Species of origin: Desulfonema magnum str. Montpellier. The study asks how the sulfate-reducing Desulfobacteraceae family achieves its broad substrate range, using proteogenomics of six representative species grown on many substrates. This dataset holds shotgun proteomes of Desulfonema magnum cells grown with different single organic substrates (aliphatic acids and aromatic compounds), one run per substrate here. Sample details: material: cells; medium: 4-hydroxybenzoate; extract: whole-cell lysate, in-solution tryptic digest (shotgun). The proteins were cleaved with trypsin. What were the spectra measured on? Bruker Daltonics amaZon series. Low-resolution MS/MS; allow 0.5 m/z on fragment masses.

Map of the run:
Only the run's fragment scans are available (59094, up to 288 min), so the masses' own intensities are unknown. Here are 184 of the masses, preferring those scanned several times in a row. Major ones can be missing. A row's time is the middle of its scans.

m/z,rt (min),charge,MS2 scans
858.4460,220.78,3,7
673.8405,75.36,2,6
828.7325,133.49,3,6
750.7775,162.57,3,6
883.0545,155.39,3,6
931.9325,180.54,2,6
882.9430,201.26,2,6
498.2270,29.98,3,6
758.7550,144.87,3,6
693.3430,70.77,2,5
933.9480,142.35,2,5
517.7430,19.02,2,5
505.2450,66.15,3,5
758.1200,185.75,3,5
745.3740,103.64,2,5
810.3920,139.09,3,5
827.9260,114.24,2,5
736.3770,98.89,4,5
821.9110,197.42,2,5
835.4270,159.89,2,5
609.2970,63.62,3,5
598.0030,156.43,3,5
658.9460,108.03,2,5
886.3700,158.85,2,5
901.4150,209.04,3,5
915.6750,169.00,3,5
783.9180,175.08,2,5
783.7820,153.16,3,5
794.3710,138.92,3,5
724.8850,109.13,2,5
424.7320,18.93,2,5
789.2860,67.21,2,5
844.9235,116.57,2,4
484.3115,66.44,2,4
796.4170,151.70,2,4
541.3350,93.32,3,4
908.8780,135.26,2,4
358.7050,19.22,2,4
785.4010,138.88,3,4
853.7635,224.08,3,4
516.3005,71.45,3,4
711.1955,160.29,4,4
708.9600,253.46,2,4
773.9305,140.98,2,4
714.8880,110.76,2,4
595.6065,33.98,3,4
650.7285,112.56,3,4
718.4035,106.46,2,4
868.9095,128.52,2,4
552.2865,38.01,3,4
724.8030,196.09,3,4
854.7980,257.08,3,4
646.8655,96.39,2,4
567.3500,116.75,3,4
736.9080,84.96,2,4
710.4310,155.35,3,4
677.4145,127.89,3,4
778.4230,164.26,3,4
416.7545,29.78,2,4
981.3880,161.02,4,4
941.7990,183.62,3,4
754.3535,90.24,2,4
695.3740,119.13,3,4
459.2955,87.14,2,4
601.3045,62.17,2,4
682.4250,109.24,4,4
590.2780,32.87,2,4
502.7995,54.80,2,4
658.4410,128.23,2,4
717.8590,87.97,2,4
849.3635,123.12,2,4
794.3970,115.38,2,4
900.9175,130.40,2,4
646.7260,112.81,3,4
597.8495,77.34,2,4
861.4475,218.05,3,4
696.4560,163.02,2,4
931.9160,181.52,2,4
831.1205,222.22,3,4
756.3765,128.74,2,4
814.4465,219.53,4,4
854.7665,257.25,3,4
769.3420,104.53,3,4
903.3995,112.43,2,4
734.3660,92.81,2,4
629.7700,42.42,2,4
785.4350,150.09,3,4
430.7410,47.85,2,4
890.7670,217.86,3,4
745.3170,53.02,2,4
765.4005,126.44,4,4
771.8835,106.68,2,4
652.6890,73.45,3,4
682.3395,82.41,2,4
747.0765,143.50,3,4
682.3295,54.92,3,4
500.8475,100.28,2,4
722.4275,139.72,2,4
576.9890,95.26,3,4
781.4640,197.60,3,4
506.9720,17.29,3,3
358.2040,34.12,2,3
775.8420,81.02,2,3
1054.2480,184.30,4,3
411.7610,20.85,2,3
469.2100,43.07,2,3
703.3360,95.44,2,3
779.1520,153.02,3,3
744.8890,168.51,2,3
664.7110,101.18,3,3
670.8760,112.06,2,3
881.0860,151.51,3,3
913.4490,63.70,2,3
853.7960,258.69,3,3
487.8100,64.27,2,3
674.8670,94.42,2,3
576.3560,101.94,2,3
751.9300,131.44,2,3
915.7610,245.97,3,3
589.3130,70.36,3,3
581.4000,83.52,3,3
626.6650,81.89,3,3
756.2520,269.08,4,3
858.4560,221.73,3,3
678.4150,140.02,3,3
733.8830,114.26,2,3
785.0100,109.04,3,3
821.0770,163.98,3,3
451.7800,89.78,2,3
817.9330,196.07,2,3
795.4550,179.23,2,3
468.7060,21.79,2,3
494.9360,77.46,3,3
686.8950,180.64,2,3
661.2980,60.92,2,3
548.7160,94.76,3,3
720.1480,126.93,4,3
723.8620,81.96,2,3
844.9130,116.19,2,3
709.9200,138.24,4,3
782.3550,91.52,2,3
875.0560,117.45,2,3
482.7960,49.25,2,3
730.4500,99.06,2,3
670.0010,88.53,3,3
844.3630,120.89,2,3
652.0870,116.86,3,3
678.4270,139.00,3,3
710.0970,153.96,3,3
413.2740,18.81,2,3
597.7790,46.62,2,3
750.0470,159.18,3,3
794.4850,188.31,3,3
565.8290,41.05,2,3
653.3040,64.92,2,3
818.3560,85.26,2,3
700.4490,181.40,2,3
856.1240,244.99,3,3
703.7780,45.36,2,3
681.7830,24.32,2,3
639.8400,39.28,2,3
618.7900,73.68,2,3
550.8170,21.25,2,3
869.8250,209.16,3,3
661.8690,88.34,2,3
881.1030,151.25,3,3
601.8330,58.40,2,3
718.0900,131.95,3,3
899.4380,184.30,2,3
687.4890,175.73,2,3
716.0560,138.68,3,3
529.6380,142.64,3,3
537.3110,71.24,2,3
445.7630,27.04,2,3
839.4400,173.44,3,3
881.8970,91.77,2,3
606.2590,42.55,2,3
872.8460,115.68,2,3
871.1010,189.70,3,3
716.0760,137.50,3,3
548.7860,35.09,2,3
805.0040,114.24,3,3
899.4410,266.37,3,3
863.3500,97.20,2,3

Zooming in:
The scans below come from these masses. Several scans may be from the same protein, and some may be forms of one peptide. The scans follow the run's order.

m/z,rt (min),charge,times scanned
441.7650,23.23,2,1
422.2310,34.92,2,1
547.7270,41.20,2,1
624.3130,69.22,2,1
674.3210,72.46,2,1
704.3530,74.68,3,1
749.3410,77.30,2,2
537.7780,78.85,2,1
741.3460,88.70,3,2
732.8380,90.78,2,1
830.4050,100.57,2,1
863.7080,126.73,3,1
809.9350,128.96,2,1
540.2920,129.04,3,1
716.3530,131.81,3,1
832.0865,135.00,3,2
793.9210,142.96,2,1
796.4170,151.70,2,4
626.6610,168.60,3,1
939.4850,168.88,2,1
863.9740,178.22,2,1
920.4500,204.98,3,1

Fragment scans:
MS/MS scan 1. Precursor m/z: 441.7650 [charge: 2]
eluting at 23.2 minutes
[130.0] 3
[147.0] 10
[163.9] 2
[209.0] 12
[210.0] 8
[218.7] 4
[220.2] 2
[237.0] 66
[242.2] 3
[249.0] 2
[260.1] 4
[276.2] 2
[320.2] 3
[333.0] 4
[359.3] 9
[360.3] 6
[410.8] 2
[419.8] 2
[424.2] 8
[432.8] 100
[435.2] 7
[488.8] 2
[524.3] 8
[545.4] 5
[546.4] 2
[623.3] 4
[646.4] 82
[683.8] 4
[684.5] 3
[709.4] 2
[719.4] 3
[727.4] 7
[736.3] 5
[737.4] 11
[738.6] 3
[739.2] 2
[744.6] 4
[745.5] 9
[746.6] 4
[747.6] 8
Explained peaks: 130.0 y(1)-NH3 | 147.0 y(1) | 209.0 a(2) | 237.0 b(2) | 242.2 y(2)-H2O | 260.1 y(2) | 320.2 b(3)-H2O | 359.3 y(3) | 432.8 precursor-H2O²⁺ | 524.3 b(5) | 545.4 y(5) | 546.4 y(5) isotope | 623.3 b(6) | 646.4 y(6) | 727.4 y(7)-H2O | 736.3 b(7) | 745.5 y(7) | 746.6 y(7) isotope
Sequences that fit:
1. HVTGEVIK (0.99)

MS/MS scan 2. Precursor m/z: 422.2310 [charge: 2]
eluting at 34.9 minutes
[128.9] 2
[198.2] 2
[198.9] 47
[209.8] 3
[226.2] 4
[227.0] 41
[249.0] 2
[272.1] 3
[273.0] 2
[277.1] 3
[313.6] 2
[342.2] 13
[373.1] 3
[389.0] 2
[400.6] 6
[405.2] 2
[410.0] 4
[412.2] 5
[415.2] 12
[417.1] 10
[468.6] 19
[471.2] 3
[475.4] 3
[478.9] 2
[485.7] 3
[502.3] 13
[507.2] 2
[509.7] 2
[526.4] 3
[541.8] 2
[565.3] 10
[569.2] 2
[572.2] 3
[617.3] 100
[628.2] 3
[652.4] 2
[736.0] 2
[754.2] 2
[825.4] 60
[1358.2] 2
Explained peaks: 198.9 a(2) | 227.0 b(2) | 272.1 y(2) | 342.2 b(3) | 373.1 y(3) | 471.2 b(4) | 502.3 y(4) | 572.2 b(5) | 617.3 y(5)
Sequences that fit:
1. LIDETPR (0.95)

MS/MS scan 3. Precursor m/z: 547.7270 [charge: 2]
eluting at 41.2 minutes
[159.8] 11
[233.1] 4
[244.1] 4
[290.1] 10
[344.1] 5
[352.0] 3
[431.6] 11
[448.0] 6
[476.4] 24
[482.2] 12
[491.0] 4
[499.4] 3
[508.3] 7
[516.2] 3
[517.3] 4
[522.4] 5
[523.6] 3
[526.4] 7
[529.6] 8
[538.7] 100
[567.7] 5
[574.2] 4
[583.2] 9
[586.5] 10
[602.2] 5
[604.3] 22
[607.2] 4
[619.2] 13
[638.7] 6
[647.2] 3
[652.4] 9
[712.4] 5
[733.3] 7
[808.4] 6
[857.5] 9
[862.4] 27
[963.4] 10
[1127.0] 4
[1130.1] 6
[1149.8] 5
Explained peaks: 233.1 b(2) | 290.1 y(2) | 344.1 b(3)-H2O | 431.6 y(6)²⁺ | 482.2 y(7)²⁺ | 491.0 b(4) | 538.7 precursor-H2O²⁺ | 602.2 b(5)-NH3 | 604.3 y(4) | 619.2 b(5) | 733.3 y(5) | 862.4 y(6) | 963.4 y(7)
Sequences that fit:
1. MTEEQWDR (0.99)

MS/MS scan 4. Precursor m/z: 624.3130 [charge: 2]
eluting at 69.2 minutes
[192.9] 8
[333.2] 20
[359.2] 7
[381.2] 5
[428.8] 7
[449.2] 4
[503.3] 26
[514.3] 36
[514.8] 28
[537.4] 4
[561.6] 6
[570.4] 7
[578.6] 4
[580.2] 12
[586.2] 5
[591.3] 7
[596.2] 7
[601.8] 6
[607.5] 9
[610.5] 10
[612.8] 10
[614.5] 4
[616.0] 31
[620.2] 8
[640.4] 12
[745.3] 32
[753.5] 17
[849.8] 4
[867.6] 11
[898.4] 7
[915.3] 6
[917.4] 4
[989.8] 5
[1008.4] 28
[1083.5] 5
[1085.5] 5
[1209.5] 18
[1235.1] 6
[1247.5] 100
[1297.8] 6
Explained peaks: 333.2 y(2) | 381.2 b(3) | 503.3 y(4) | 514.3 y(8)²⁺ | 580.2 a(5) | 591.3 b(5)-NH3 | 640.4 y(5) | 745.3 b(6) | 753.5 y(6) | 867.6 y(7) | 898.4 b(8)-NH3 | 915.3 b(8) | 1083.5 b(9)-H2O
Sequences that fit:
1. GYC(cam)NLHGLWK (0.99)

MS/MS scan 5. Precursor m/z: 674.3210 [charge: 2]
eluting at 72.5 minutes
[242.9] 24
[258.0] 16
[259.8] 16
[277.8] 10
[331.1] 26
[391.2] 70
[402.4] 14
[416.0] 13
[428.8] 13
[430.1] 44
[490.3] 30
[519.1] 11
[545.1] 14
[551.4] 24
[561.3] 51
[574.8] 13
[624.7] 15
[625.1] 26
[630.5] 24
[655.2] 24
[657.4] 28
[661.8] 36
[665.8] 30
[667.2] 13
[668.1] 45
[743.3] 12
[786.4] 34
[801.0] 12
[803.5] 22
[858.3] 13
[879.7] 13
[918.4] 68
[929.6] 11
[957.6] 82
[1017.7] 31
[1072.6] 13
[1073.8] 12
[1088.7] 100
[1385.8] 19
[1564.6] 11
Explained peaks: 331.1 b(3) | 391.2 y(3) | 402.4 y(7)²⁺ or a(4) | 430.1 b(4) | 490.3 y(4) | 545.1 b(5) | 561.3 y(5) | 625.1 y(11)²⁺ | 657.4 y(6)-NH3 | 665.8 precursor-H2O²⁺ | 786.4 y(7)-NH3 | 803.5 y(7) | 858.3 b(8) | 918.4 y(8) | 929.6 a(9) | 957.6 b(9) | 1017.7 y(9) | 1072.6 b(10) | 1088.7 y(10)
Sequences that fit:
1. VC(cam)AVDEIAVDEK (0.99)

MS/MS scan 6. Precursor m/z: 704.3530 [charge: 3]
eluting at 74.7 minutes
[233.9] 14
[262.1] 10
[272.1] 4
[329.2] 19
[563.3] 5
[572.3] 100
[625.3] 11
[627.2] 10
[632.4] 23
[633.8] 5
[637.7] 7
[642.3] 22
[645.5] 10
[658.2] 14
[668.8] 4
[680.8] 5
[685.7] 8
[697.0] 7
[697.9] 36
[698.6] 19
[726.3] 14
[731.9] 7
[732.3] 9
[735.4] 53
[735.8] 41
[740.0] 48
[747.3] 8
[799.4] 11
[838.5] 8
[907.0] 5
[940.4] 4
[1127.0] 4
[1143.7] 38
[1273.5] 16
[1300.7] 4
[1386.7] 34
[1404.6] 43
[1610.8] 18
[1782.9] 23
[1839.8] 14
Explained peaks: 272.1 y(2) | 329.2 y(3) or b(3) | 632.4 y(6) | 633.8 b(13)²⁺ | 637.7 y(12)²⁺ | 642.3 b(7) | 698.6 precursor-H2O³⁺ | 726.3 y(14)-H2O²⁺ | 735.4 y(14)²⁺ | 740.0 b(15)²⁺ | 799.4 y(16)²⁺ | 838.5 b(9) | 1273.5 y(12) | 1610.8 b(16) | 1782.9 y(18) or b(18) | 1839.8 b(19)
Sequences that fit:
1. LTNNAGAPVADNQNVMTAGPR (0.90)

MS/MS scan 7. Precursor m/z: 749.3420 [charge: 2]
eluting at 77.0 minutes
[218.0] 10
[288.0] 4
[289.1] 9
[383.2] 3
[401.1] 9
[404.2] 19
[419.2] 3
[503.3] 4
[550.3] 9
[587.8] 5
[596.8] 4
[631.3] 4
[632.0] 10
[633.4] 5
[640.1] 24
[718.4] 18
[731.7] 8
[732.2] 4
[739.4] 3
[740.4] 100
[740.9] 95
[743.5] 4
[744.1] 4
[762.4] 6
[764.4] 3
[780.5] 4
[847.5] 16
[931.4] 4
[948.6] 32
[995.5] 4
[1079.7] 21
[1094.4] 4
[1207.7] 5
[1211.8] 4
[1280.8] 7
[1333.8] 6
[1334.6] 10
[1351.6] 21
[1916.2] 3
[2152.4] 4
Explained peaks: 218.0 y(2) | 288.0 b(3)-H2O | 289.1 y(3) | 401.1 b(4)-H2O | 404.2 y(4) | 419.2 b(4) | 503.3 y(5) | 550.3 b(5) | 587.8 y(11)-H2O²⁺ | 596.8 y(11)²⁺ | 631.3 y(12)-H2O²⁺ | 633.4 b(6)-H2O | 640.1 y(12)²⁺ | 718.4 y(7) | 740.4 precursor-H2O²⁺ | 762.4 b(7)-H2O | 780.5 b(7) | 847.5 y(8) | 931.4 y(9)-NH3 | 948.6 y(9) | 995.5 b(9) | 1079.7 y(10) | 1094.4 b(10) | 1280.8 b(12) | 1333.8 b(13)-H2O | 1334.6 b(13)-NH3 | 1351.6 b(13)
Sequences that fit:
1. SMSLMTENTVDAAK (0.99)

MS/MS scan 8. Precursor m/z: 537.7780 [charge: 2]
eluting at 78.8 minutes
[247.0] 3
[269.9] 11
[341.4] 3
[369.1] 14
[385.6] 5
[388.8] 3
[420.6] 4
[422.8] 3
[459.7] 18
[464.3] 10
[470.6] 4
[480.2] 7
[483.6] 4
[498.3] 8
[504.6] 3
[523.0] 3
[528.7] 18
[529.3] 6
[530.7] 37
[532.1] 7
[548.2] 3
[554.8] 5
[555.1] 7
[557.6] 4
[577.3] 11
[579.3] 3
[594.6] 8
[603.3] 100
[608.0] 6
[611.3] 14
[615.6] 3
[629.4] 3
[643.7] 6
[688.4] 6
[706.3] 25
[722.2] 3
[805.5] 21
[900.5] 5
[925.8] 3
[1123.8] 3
Explained peaks: 269.9 b(3) | 369.1 b(4) | 459.7 y(7)²⁺ | 464.3 y(3) | 480.2 b(5)-H2O | 498.3 b(5) | 528.7 precursor-H2O²⁺ | 577.3 y(4) | 611.3 b(6) | 688.4 y(5)-H2O | 706.3 y(5) | 805.5 y(6)
Sequences that fit:
1. GVLVELC(cam)ER (0.99)

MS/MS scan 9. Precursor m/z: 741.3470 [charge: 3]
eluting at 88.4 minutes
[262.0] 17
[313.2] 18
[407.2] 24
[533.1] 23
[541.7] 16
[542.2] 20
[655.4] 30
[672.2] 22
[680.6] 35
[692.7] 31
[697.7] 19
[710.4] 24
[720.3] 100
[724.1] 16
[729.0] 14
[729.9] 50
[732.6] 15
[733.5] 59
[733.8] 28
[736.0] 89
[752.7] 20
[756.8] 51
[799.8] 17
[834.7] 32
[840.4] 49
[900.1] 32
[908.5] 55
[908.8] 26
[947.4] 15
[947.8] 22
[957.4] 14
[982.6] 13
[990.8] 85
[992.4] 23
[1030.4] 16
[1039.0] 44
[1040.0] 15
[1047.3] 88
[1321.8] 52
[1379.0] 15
Explained peaks: 313.2 b(3) | 407.2 y(3) | 541.7 y(8)²⁺ | 692.7 y(10)²⁺ or b(17)³⁺ | 710.4 b(7) | 756.8 y(11)²⁺ | 834.7 b(14)²⁺ | 908.5 b(15)²⁺ | 957.4 b(16)²⁺ | 990.8 y(16)²⁺ | 1039.0 b(17)²⁺ | 1047.3 y(17)²⁺
Sequences that fit:
1. KIAPNADEWDNNHYFPYK (0.99)

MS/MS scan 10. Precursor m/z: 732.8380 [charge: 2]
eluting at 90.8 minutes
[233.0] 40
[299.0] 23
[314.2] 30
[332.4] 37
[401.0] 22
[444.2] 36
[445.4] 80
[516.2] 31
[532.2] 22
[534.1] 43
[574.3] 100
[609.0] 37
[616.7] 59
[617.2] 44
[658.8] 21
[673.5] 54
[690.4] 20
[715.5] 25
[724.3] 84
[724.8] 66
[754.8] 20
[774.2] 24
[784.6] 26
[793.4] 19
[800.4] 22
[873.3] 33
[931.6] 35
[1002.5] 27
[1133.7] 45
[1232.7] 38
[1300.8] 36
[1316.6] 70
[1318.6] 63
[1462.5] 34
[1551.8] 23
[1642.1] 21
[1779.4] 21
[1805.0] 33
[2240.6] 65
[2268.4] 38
Explained peaks: 233.0 b(2) | 314.2 b(3)-H2O | 332.4 b(3) | 445.4 y(4) | 516.2 b(5)-H2O | 534.1 b(5) | 574.3 y(5) | 616.7 y(11)²⁺ | 658.8 y(12)-H2O²⁺ or y(12)-NH3²⁺ | 673.5 y(6) | 724.3 precursor-H2O²⁺ | 724.8 precursor-NH3²⁺ | 774.2 b(7)-H2O | 784.6 y(7)-H2O | 931.6 y(8) | 1002.5 b(9)-H2O | 1133.7 y(10) | 1232.7 y(11) | 1300.8 b(12)-H2O | 1318.6 b(12)
Sequences that fit:
1. MTVSDEEVENALK (0.99)

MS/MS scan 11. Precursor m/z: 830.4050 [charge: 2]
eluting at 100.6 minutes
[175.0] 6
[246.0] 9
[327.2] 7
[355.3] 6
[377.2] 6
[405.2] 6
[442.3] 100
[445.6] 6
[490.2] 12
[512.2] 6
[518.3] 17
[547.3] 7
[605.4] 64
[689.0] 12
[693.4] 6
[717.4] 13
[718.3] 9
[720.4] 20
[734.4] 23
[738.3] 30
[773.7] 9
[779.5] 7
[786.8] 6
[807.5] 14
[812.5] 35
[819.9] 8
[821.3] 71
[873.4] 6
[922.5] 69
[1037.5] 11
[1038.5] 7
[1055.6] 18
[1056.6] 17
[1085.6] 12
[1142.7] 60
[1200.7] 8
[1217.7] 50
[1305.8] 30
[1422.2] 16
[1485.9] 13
Explained peaks: 175.0 y(1) | 246.0 y(2) | 355.3 b(4) | 442.3 y(4) | 490.2 a(5) | 518.3 b(5) | 547.3 a(6) | 605.4 y(5) | 689.0 y(12)²⁺ | 717.4 y(6)-NH3 or y(13)²⁺ | 720.4 b(7)-H2O | 734.4 y(6) | 738.3 b(7) | 807.5 b(8)-H2O | 821.3 precursor-H2O²⁺ | 922.5 y(8) | 1037.5 b(10)-H2O | 1038.5 b(10)-H2O isotope | 1055.6 b(10) | 1085.6 y(9) | 1142.7 y(10) | 1200.7 b(11)-H2O | 1305.8 y(11) | 1485.9 b(14)
Sequences that fit:
1. ILGAYGYSTEYPVAR (0.99)

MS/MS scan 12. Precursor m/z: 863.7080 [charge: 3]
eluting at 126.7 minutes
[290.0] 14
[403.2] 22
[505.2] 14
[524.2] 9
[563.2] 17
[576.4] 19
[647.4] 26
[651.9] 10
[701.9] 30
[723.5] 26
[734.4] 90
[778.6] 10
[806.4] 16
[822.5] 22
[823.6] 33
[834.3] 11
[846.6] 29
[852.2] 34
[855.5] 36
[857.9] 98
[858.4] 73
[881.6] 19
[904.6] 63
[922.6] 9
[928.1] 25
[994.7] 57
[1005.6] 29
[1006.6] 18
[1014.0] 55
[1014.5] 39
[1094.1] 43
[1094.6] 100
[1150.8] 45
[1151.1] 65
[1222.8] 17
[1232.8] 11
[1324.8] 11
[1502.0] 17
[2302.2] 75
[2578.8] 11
Explained peaks: 290.0 b(2) | 403.2 b(3) | 524.2 y(4) | 563.2 b(4) | 651.9 y(12)²⁺ | 734.4 b(6) | 822.5 y(15)²⁺ | 834.3 b(15)²⁺ | 857.9 precursor-H2O³⁺ | 922.6 y(8) | 1014.0 y(19)²⁺ | 1094.1 y(20)²⁺ | 1150.8 y(21)²⁺
Sequences that fit:
1. C(cam)ELC(cam)GNIVEVLHGGEGELVC(cam)C(cam)GK (0.90)

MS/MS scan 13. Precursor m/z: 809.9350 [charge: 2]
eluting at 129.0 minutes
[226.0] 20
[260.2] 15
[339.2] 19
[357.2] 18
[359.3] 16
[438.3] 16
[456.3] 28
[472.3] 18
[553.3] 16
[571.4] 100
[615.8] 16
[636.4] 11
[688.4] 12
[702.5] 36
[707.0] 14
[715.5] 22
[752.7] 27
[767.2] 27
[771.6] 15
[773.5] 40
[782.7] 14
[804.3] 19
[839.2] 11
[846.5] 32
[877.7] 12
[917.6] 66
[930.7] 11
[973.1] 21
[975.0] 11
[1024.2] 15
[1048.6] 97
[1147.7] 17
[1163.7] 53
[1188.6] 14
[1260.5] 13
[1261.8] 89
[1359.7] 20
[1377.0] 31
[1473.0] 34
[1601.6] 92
Explained peaks: 260.2 y(2) | 339.2 b(3)-H2O | 357.2 b(3) | 359.3 y(3) | 438.3 b(4)-H2O | 456.3 b(4) | 472.3 y(4) | 553.3 b(5)-H2O | 571.4 b(5) | 688.4 y(12)²⁺ | 702.5 b(6) | 715.5 y(6) | 752.7 y(13)²⁺ | 773.5 b(7) | 846.5 y(7) | 917.6 y(8) | 1048.6 y(9) | 1147.7 b(10) | 1163.7 y(10) | 1260.5 b(11) | 1359.7 b(12) | 1473.0 b(13)
Sequences that fit:
1. DKIVDMAMNEIVLK (0.99)

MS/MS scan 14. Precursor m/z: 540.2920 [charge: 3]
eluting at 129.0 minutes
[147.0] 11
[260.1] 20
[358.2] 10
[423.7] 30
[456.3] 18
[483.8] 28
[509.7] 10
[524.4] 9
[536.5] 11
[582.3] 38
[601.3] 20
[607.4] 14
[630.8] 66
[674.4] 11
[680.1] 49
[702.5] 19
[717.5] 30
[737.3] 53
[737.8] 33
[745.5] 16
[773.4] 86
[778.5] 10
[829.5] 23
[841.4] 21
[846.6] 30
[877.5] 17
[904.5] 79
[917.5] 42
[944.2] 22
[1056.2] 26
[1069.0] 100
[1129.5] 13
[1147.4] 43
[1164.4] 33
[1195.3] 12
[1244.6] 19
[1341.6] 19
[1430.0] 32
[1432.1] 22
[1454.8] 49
Same neutral mass as scan 13, at another charge and at about the same time. The peaks in common include scan 13's b(4), b(6), b(7), b(10), y(2), y(7) and y(8).
Explained peaks: 147.0 y(1) | 260.1 y(2) | 358.2 y(6)²⁺ | 423.7 y(7)²⁺ | 456.3 b(4) | 509.7 b(9)²⁺ | 582.3 y(10)²⁺ | 601.3 y(5) | 630.8 b(11)²⁺ | 674.4 a(6) | 702.5 b(6) | 737.3 b(13)²⁺ | 773.4 b(7) | 829.5 y(7)-NH3 | 846.6 y(7) | 904.5 b(8) | 917.5 y(8) | 1129.5 b(10)-H2O | 1147.4 b(10) | 1244.6 y(11)-H2O | 1341.6 b(12)-H2O | 1454.8 b(13)-H2O
Sequences that fit:
1. DKIVDMAMNEIVLK (0.99)

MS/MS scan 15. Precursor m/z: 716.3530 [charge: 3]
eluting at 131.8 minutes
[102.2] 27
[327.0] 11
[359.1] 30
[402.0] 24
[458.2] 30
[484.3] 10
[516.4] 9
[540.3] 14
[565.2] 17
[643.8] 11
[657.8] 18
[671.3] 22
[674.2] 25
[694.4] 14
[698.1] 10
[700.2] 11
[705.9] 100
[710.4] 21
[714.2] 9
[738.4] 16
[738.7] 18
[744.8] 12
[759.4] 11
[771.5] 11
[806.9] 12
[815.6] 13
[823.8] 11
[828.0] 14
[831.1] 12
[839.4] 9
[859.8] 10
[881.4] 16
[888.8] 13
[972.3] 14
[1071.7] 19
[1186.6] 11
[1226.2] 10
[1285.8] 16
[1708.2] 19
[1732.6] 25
Explained peaks: none
Sequences that fit: unknown

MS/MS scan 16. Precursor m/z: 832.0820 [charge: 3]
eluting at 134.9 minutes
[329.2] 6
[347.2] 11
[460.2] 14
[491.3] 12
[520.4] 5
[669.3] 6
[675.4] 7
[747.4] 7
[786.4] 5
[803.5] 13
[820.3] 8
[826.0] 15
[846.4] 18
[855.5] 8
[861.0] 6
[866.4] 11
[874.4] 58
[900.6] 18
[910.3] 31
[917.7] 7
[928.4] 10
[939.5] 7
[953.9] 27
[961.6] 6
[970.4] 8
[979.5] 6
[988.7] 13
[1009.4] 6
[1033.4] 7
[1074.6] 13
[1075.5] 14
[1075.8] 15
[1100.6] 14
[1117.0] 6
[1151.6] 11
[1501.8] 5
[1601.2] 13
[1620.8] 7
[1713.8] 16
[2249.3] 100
Explained peaks: 329.2 y(3)-H2O | 347.2 y(3) | 460.2 y(4) | 520.4 b(4) | 675.4 y(6) | 786.4 b(7)-NH3 | 803.5 b(7) | 846.4 y(16)²⁺ or a(8) | 874.4 b(8) | 910.3 b(17)²⁺ | 939.5 y(18)²⁺ | 953.9 b(18)²⁺ | 1074.6 b(20)²⁺ | 1075.8 y(10) | 1100.6 b(10) | 1151.6 b(22)-H2O²⁺ | 1620.8 y(15) | 2249.3 b(21)
Sequences that fit:
1. EYLNPGEAPEATFTVEASQITAR (0.90)

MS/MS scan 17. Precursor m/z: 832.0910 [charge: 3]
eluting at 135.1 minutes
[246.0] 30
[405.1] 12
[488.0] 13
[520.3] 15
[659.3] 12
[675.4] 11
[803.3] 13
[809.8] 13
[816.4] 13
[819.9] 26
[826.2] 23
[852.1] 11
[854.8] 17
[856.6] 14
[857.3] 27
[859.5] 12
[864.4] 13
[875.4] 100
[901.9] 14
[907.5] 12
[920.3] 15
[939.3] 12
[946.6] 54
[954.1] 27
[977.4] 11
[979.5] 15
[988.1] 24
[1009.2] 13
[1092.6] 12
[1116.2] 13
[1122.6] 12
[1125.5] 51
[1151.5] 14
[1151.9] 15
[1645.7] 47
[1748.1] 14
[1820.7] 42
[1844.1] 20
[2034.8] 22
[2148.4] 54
Same precursor as scan 16 and at about the same time. The peaks in common include scan 16's b(4), b(7), b(18)²⁺, y(6) and y(18)²⁺.
Explained peaks: 246.0 y(2) | 488.0 y(9)²⁺ | 520.3 b(4) | 675.4 y(6) | 803.3 b(7) | 826.2 precursor-H2O³⁺ | 857.3 y(8)-H2O or b(8)-NH3 | 875.4 y(8) | 939.3 y(18)²⁺ | 954.1 b(18)²⁺ | 988.1 y(19)²⁺ | 1092.6 y(21)-H2O²⁺ | 1116.2 b(21)-H2O²⁺ | 1125.5 b(21)²⁺ | 1151.5 b(22)-H2O²⁺ | 1820.7 y(17) | 2034.8 b(19)
Sequences that fit:
1. EYLNPGEAPEATFTVEASQITAR (0.90)

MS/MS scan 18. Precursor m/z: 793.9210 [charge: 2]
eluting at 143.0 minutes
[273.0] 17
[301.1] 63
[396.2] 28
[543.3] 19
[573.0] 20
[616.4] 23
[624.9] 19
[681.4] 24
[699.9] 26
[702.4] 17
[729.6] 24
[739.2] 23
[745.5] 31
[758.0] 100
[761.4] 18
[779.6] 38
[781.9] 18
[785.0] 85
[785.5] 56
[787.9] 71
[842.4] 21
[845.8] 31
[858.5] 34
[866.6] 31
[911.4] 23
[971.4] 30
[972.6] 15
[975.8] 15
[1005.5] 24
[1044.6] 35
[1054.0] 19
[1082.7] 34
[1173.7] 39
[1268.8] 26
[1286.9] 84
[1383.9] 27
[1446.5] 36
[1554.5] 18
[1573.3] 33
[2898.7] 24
Explained peaks: 273.0 a(2) | 301.1 b(2) | 396.2 b(3)-H2O | 543.3 b(4) | 616.4 y(6) | 729.6 b(5) | 745.5 y(7) | 785.0 precursor-H2O²⁺ | 842.4 b(6) | 858.5 y(8) | 971.4 b(7) | 1044.6 y(9) | 1173.7 y(10) | 1268.8 b(10) | 1286.9 y(11) | 1383.9 b(11)
Sequences that fit:
1. HYIEWIEIIADGK (0.99)

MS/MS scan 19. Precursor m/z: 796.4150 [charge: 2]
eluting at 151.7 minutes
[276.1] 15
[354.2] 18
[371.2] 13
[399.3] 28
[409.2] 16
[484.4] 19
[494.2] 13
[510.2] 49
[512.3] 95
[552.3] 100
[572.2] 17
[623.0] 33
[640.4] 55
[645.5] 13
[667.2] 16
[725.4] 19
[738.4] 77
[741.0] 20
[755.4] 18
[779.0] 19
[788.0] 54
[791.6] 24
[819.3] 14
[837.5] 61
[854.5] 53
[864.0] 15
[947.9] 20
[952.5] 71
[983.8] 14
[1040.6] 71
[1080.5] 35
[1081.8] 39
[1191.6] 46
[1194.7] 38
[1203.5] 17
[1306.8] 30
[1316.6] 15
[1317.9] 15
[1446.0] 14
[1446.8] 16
Explained peaks: 276.1 y(2) | 371.2 a(4) | 399.3 b(4) | 484.4 a(5) | 494.2 b(5)-H2O | 512.3 b(5) | 552.3 y(4) | 640.4 b(6) | 738.4 y(5) | 755.4 b(7) | 837.5 y(6) | 854.5 b(8) | 952.5 y(7) | 1040.6 b(9) | 1080.5 y(8) | 1203.5 b(10) | 1306.8 y(10)
Sequences that fit:
1. GPMLLQDVWYLEK (0.99)

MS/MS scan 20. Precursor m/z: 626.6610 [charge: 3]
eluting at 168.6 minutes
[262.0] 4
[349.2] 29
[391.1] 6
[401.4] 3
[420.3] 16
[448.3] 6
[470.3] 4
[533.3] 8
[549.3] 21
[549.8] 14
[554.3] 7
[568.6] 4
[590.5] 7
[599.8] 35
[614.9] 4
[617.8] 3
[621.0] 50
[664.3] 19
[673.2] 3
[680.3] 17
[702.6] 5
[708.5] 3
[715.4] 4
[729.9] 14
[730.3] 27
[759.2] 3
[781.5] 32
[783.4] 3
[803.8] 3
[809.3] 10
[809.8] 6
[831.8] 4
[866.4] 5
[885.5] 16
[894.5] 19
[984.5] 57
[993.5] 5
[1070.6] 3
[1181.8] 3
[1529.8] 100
Explained peaks: 349.2 y(3) | 391.1 y(7)²⁺ | 420.3 y(4) | 533.3 y(5) | 549.3 b(11)²⁺ | 554.3 y(10)²⁺ | 599.8 b(12)²⁺ | 621.0 precursor-H2O³⁺ | 664.3 b(13)-H2O²⁺ | 673.2 b(13)²⁺ | 680.3 y(6) | 730.3 b(14)²⁺ | 781.5 y(7) | 809.3 b(16)²⁺ | 866.4 b(17)²⁺ | 885.5 b(9) | 894.5 y(8) | 984.5 b(10) | 993.5 y(9) | 1529.8 b(15)
Sequences that fit:
1. VGEAEDVANVITFLASDK (0.99)

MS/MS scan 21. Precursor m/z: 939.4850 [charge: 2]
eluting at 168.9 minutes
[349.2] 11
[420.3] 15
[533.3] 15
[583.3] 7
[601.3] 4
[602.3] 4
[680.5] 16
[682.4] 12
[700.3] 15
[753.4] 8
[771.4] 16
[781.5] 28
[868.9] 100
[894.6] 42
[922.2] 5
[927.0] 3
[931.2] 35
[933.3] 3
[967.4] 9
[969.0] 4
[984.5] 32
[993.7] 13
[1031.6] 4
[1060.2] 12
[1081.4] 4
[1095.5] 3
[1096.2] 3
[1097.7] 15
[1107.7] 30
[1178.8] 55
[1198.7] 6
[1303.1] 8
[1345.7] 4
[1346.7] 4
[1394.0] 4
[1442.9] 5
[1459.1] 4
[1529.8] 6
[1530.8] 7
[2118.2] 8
The same neutral mass as scan 20, in a different charge state and at about the same time. Recurring here: scan 20's b(15), y(3), y(4), y(5), y(6), y(7), y(8) and y(9).
Explained peaks: 349.2 y(3) | 420.3 y(4) | 533.3 y(5) | 583.3 b(6)-H2O | 601.3 b(6) | 680.5 y(6) | 682.4 b(7)-H2O | 700.3 b(7) | 753.4 b(8)-H2O | 771.4 b(8) | 781.5 y(7) | 894.6 y(8) | 967.4 b(10)-NH3 | 984.5 b(10) | 993.7 y(9) | 1097.7 b(11) | 1107.7 y(10) | 1178.8 y(11) | 1198.7 b(12) | 1345.7 b(13) | 1346.7 b(13) isotope | 1529.8 b(15) | 1530.8 b(15) isotope
Sequences that fit:
1. VGEAEDVANVITFLASDK (0.99)

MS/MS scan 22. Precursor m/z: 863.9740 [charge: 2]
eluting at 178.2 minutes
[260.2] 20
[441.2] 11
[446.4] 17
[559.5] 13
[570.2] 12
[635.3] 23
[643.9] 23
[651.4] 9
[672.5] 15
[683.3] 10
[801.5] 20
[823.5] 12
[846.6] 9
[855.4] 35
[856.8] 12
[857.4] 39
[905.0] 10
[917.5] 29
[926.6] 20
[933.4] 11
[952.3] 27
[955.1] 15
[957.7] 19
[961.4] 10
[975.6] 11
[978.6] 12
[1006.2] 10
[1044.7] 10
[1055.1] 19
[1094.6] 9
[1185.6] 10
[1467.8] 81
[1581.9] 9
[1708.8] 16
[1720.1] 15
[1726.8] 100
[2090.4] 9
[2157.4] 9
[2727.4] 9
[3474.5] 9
Explained peaks: 260.2 y(2) | 441.2 b(4) | 446.4 y(4) | 559.5 y(5) | 570.2 b(5) | 635.3 y(11)-H2O²⁺ | 643.9 y(11)²⁺ | 672.5 y(6) | 683.3 b(6) | 801.5 y(7) | 855.4 precursor-H2O²⁺ | 926.6 b(8) | 1044.7 y(9) | 1467.8 b(13)
Sequences that fit:
1. (pyro)-QTLDELKDEIIADLK (0.99)

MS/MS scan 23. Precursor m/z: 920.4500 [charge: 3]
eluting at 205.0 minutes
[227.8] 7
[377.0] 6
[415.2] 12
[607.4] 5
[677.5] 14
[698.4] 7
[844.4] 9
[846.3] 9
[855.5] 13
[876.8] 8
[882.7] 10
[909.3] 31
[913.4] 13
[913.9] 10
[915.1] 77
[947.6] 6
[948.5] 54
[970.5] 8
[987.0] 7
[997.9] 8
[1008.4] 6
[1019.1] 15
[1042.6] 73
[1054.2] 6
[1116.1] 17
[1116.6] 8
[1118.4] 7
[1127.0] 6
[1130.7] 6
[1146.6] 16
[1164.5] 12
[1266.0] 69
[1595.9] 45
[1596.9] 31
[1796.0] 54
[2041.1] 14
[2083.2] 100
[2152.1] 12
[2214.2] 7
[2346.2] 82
Explained peaks: 377.0 y(3) | 415.2 b(3) | 607.4 y(5) | 677.5 b(5) | 844.4 y(21)³⁺ | 846.3 b(6)-NH3 | 882.7 y(22)³⁺ | 948.5 y(17)²⁺ | 1127.0 b(19)²⁺ | 1146.6 b(9)-H2O | 1164.5 b(9) | 1266.0 y(21)²⁺ | 1595.9 y(14) | 1596.9 y(14) isotope | 1796.0 y(16) | 2083.2 y(18)
Sequences that fit:
1. NNWDFWTSLPEALHQVTIVMSDR (0.90)

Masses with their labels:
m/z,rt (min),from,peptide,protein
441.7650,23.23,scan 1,HVTGEVIK,Beta-ketoacyl-ACP reductase (A0A975BQT5)
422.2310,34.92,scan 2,LIDETPR,mce
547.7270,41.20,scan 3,MTEEQWDR,Beta-ketoacyl-ACP reductase (A0A975BQT5)
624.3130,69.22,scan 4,GYC(cam)NLHGLWK,dfx
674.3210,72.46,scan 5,VC(cam)AVDEIAVDEK,Glyoxalase domain-containing protein (A0A975GT98)
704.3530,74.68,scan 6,LTNNAGAPVADNQNVMTAGPR,katA
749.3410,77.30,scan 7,SMSLMTENTVDAAK,dfx
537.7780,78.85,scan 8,GVLVELC(cam)ER,mce
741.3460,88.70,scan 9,KIAPNADEWDNNHYFPYK,acdA1
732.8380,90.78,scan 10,MTVSDEEVENALK,tig
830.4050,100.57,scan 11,ILGAYGYSTEYPVAR,acdA1
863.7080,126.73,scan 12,C(cam)ELC(cam)GNIVEVLHGGEGELVC(cam)C(cam)GK,dfx
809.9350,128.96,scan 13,DKIVDMAMNEIVLK,Beta-ketoacyl-ACP reductase (A0A975BQT5)
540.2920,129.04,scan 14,DKIVDMAMNEIVLK,Beta-ketoacyl-ACP reductase (A0A975BQT5)
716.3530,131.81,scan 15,unknown,-
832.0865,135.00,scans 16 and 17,EYLNPGEAPEATFTVEASQITAR,dfx
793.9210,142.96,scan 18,HYIEWIEIIADGK,dfx
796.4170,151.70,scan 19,GPMLLQDVWYLEK,katA
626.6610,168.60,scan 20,VGEAEDVANVITFLASDK,Beta-ketoacyl-ACP reductase (A0A975BQT5)
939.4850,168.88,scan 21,VGEAEDVANVITFLASDK,Beta-ketoacyl-ACP reductase (A0A975BQT5)
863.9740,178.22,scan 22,(pyro)-QTLDELKDEIIADLK,tig
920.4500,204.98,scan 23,NNWDFWTSLPEALHQVTIVMSDR,katA

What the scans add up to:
- Scans 1, 3, 13, 14, 20 and 21: 4 peptides of Beta-ketoacyl-ACP reductase (dnm_055550, A0A975BQT5). These scans cover residues 102-109, 200-213, 215-232 and 235-242 of its 249 residues.
- Scans 2 and 8: 2 peptides of Methylmalonyl-CoA epimerase (mce, A0A975BNC6). These scans cover residues 101-107 and 125-133 of its 133 residues.
- Scans 4, 7, 12, 16, 17 and 18: 5 peptides of Desulfoferrodoxin (dfx, A0A975BW55). These scans cover residues 10-46, 75-87 and 91-123 of its 124 residues.
- Scans 6, 19 and 23: 3 peptides of Catalase (katA, A0A975BKI2). These scans cover residues 7-40 and 161-183 of its 487 residues.
- Scans 9 and 11: 2 peptides of Acyl-CoA dehydrogenase (acdA1, A0A975GL43). These scans cover residues 23-40 and 341-355 of its 389 residues.
- Scans 10 and 22: 2 peptides of Trigger factor (tig, A0A975BN53). These scans cover residues 262-276 and 367-379 of its 430 residues.